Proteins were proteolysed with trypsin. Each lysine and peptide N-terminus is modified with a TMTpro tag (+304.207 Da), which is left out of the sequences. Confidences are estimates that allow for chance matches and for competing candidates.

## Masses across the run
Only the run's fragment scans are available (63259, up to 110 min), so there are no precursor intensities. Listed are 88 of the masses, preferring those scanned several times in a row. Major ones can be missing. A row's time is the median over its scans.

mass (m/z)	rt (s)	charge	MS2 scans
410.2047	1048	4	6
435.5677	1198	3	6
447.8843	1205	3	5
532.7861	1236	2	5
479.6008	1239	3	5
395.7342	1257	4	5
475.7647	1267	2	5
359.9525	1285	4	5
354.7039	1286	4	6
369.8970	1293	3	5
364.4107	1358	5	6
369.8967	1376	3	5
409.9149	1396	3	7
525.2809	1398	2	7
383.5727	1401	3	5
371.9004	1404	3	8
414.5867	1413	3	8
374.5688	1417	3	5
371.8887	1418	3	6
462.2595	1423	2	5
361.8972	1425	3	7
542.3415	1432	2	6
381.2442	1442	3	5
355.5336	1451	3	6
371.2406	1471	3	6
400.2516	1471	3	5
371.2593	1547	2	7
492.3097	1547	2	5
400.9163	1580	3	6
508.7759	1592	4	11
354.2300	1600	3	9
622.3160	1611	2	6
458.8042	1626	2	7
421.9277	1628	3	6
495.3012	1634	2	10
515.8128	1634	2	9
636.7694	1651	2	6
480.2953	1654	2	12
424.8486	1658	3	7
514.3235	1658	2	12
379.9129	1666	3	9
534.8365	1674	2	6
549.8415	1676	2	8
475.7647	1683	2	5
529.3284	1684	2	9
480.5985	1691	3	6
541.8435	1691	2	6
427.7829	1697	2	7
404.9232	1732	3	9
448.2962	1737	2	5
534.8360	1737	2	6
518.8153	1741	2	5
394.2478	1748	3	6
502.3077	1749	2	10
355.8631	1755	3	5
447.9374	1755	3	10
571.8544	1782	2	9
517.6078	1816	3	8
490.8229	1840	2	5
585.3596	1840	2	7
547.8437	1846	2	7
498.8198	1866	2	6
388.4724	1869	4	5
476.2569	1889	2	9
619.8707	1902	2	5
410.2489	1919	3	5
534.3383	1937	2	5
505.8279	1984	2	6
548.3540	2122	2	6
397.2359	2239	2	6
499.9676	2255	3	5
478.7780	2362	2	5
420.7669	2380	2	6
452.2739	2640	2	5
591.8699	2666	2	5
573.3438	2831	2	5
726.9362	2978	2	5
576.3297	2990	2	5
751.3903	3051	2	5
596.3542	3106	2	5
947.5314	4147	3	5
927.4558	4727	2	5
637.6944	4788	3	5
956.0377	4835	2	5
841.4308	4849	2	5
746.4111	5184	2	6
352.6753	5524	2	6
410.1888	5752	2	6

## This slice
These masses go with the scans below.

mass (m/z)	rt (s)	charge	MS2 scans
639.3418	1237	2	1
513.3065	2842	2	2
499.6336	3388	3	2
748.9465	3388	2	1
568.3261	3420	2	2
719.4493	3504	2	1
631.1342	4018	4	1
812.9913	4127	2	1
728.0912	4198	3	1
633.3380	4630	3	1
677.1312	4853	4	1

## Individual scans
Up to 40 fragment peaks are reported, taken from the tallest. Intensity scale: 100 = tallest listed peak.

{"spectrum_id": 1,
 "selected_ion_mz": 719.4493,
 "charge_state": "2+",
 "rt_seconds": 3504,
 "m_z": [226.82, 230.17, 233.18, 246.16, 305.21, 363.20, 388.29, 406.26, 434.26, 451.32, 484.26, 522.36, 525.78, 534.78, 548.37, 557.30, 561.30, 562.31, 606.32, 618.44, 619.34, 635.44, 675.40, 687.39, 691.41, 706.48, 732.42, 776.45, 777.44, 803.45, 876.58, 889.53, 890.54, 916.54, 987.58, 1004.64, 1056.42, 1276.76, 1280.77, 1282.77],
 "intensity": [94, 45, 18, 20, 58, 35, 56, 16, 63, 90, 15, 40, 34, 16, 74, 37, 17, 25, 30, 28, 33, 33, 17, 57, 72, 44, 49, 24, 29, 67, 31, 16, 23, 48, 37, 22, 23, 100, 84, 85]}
Fragment ions: 305.21: intact tag, 406.26: a1, 434.26: b1, 451.32: y1, 522.36: y2, 562.31: b2, 619.34: b3, 635.44: y3, 706.48: y4, 732.42: b4, 803.45: b5, 876.58: y6, 916.54: b6, 987.58: b7, 1004.64: y7
Candidate peptides:
#1 EQGLALAK (99%)

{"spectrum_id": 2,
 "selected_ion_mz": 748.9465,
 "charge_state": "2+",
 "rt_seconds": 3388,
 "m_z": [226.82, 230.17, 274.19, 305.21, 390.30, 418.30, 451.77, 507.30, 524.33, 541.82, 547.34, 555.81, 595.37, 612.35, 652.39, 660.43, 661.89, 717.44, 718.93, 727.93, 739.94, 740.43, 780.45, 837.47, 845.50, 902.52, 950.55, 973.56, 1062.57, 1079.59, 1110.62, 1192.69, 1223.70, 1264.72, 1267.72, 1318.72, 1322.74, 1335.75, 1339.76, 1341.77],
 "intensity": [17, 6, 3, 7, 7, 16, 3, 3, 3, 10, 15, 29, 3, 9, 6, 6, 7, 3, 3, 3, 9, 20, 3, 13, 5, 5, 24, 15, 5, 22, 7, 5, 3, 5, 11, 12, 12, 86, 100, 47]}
Fragment ions: 274.19: y2, 305.21: intact tag, 390.30: a1, 418.30: b1, 507.30: y4-NH3, 524.33: y4, 547.34: b2, 555.81: b8++, 595.37: y5, 612.35: b9++, 652.39: y6, 660.43: b3, 661.89: b10++, 717.44: b4, 739.94: prec-H2O++, 740.43: prec-NH3++, 780.45: y7, 837.47: y8, 845.50: b5, 902.52: b6, 950.55: y9, 973.56: b7, 1062.57: y10-NH3, 1079.59: y10, 1110.62: b8, 1223.70: b9
Candidate peptides:
#1 LELGQGAHIVR (99%)

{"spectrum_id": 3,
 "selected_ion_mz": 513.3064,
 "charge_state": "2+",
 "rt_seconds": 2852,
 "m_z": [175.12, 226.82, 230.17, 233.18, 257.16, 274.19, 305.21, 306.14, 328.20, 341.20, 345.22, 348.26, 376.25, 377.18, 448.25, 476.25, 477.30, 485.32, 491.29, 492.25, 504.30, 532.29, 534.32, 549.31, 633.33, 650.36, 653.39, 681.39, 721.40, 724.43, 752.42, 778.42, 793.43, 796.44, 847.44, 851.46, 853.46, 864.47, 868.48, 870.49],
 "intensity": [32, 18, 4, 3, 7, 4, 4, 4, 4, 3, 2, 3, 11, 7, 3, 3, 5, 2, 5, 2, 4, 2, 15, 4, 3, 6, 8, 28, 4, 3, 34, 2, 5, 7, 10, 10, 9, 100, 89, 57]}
Fragment ions: 175.12: y1, 257.16: y2-NH3, 274.19: y2, 305.21: intact tag, 306.14: int TGF, 328.20: y3-NH3, 345.22: y3, 348.26: a1, 376.25: b1, 377.18: int TGFA, 477.30: b2, 504.30: prec-H2O++, 532.29: y5-NH3, 534.32: b3, 549.31: y5, 633.33: y6-NH3, 650.36: y6, 653.39: a4, 681.39: b4, 724.43: a5, 752.42: b5
Candidate peptides:
#1 ATGFAVR (99%)

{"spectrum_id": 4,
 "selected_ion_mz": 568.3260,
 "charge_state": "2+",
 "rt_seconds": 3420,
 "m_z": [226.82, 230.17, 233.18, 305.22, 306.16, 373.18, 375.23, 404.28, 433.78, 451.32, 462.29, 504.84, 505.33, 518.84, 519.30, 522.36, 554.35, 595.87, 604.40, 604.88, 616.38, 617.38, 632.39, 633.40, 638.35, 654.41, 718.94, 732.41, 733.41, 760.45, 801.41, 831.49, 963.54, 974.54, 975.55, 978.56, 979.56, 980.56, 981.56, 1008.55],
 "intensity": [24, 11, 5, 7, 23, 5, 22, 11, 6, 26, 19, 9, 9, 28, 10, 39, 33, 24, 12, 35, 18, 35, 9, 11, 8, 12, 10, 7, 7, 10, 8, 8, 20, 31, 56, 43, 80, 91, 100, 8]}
Fragment ions: 305.22: intact tag, 306.16: y2, 505.33: b2, 604.40: b3
Candidate peptides:
#1 SIVPEMR (90%)

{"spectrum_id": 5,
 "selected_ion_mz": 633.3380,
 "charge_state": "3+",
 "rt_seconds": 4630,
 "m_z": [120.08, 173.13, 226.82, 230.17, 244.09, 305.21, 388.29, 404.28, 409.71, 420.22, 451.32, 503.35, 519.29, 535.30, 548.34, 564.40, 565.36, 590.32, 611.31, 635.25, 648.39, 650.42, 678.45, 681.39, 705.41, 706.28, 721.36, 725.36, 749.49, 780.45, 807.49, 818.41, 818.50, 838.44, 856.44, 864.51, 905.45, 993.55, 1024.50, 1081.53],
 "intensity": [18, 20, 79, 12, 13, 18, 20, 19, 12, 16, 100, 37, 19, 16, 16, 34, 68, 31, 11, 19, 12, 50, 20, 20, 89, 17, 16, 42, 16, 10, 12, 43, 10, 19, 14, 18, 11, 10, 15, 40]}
Fragment ions: 120.08: Imm-F, 305.21: intact tag, 404.28: b1, 409.71: y8++, 420.22: y4, 503.35: b2, 519.29: y5, 590.32: y6, 650.42: b3, 721.36: y7, 749.49: b4, 818.41: y8, 864.51: b5, 905.45: y9, 993.55: b6
Candidate peptides:
#1 VVFVDESPMAVASSR (99%)

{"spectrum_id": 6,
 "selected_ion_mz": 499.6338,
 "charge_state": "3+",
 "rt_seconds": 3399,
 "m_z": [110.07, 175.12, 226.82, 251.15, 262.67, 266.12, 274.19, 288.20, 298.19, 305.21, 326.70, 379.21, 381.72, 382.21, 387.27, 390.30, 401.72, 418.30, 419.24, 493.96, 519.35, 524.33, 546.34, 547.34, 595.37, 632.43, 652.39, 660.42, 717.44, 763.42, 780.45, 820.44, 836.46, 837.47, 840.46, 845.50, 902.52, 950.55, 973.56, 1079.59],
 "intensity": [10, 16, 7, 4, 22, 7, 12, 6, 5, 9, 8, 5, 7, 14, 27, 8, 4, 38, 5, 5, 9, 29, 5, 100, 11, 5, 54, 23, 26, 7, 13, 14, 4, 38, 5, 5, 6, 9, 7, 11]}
The same neutral mass as scan 2, in a different charge state and at about the same time. Recurring here: that scan's y2, y4, y5, y6, y7, y8, y9 and y10.
Fragment ions: 110.07: Imm-H, 175.12: y1, 251.15: int HI, 262.67: y4++, 266.12: int GAH, 274.19: y2, 298.19: y5++, 305.21: intact tag, 326.70: y6++, 379.21: int GAHI, 382.21: y7-NH3++, 387.27: y3, 390.30: a1, 418.30: b1, 419.24: y8++, 493.96: prec-NH3+++, 519.35: a2, 524.33: y4, 547.34: b2, 595.37: y5, 632.43: a3, 652.39: y6, 660.42: b3, 717.44: b4, 763.42: y7-NH3, 780.45: y7, 820.44: y8-NH3, 837.47: y8, 845.50: b5, 902.52: b6, 950.55: y9, 973.56: b7, 1079.59: y10
Candidate peptides:
#1 LELGQGAHIVR (99%)

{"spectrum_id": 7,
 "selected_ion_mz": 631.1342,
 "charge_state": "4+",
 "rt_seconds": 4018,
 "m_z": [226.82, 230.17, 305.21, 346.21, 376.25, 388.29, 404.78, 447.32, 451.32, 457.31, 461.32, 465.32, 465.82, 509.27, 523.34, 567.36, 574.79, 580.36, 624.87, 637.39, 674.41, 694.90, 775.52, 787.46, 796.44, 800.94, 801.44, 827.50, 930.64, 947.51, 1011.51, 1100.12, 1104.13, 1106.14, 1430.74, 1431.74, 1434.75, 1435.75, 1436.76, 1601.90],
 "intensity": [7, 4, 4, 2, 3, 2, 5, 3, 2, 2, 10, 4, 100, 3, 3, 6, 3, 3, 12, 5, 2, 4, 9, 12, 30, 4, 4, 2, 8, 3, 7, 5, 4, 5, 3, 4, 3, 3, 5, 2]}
Fragment ions: 305.21: intact tag, 376.25: b1, 404.78: b2++, 457.31: y5-NH3++, 461.32: b3++, 465.82: y5++, 523.34: y6++, 567.36: b5++, 624.87: b6++, 637.39: y8++, 674.41: b7++, 694.90: y9++, 796.44: b9++, 800.94: y11++, 801.44: y11++ M+1, 930.64: y5
Candidate peptides:
#1 AKLPDDVEDPLIKR (99%)

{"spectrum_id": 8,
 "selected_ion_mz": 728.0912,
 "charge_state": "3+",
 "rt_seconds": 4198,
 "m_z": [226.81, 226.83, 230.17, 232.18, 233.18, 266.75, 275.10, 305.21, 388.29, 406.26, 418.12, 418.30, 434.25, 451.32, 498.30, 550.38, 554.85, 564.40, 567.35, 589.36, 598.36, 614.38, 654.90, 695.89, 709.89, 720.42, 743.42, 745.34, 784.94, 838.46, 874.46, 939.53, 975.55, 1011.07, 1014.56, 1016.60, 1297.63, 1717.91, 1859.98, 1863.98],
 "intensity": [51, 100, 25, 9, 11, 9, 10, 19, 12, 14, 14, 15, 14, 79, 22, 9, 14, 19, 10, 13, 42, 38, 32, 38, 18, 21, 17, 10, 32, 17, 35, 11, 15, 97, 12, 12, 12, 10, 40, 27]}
Fragment ions: 305.21: intact tag, 406.26: a1, 434.25: b1, 451.32: y1, 498.30: b3++, 554.85: b4++, 589.36: b5-H2O++, 598.36: b5++, 614.38: y2, 654.90: b6++, 720.42: b7++, 743.42: y3, 784.94: b8++, 874.46: y4
Candidate peptides:
#1 EKELSLMEYK (99%)

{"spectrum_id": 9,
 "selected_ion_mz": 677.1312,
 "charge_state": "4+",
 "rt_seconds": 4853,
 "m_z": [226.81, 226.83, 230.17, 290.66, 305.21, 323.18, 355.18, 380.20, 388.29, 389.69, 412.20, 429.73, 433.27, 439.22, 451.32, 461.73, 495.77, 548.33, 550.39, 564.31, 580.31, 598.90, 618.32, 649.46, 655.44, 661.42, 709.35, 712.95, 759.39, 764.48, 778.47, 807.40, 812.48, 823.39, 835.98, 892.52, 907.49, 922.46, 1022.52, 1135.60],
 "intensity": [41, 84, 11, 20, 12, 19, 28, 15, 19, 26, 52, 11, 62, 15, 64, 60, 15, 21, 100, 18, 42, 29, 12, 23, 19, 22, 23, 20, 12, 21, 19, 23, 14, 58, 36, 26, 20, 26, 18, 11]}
Fragment ions: 305.21: intact tag, 433.27: b2, 451.32: y1, 548.33: int KD, 550.39: y2, 580.31: b3, 598.90: y5++, 649.46: y3, 655.44: y6++, 661.42: int DLK, 709.35: b4, 712.95: y7++, 759.39: b5-CH4SO, 764.48: y4, 778.47: y8++, 823.39: b5, 835.98: y9++, 892.52: y10++, 922.46: b6
Candidate peptides:
#1 GAM[+15.9949]ENVIDMDLKDVVK (99%)

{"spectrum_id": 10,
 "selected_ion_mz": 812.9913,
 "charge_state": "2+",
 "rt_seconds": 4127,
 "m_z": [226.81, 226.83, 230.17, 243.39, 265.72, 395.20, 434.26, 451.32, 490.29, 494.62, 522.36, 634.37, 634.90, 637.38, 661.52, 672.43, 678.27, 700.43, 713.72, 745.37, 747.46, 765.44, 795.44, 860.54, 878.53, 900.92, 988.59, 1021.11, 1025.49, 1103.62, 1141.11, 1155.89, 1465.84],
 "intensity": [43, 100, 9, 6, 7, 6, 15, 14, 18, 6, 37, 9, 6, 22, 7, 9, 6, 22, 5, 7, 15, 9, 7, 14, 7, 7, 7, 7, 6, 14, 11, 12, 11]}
Fragment ions: 434.26: b1, 451.32: y1, 522.36: y2, 634.37: b3, 637.38: y3, 747.46: b4, 765.44: y4, 860.54: b5, 878.53: y5, 988.59: b6, 1103.62: b7
Candidate peptides:
#1 ELSLIQN[+0.9840]AK (99%)

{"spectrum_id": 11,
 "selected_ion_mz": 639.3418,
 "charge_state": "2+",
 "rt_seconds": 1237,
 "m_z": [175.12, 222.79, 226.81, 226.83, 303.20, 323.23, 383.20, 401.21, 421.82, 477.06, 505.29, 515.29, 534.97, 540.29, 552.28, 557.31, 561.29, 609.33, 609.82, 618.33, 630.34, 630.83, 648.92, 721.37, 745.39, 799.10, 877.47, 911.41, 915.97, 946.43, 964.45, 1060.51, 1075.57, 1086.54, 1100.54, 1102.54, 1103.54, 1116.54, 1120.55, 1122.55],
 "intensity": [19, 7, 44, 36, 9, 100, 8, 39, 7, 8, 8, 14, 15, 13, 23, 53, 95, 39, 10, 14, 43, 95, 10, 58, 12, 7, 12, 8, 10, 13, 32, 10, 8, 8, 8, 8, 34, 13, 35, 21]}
Fragment ions: 175.12: y1, 383.20: y3-H2O, 401.21: y3, 505.29: b2, 540.29: y4-NH3, 552.28: b7++, 557.31: y4, 630.34: prec-H2O++, 630.83: prec-NH3++, 721.37: b4, 877.47: b5, 1086.54: b7-NH3
Candidate peptides:
#1 AETDRPER (90%)

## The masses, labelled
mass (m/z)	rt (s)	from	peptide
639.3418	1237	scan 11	AETDRPER
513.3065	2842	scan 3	ATGFAVR
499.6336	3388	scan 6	LELGQGAHIVR
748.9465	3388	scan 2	LELGQGAHIVR
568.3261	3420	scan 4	SIVPEMR
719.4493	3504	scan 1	EQGLALAK
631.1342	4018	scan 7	AKLPDDVEDPLIKR
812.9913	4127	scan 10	ELSLIQN[+0.9840]AK
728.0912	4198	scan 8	EKELSLMEYK
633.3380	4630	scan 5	VVFVDESPMAVASSR
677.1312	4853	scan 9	GAM[+15.9949]ENVIDMDLKDVVK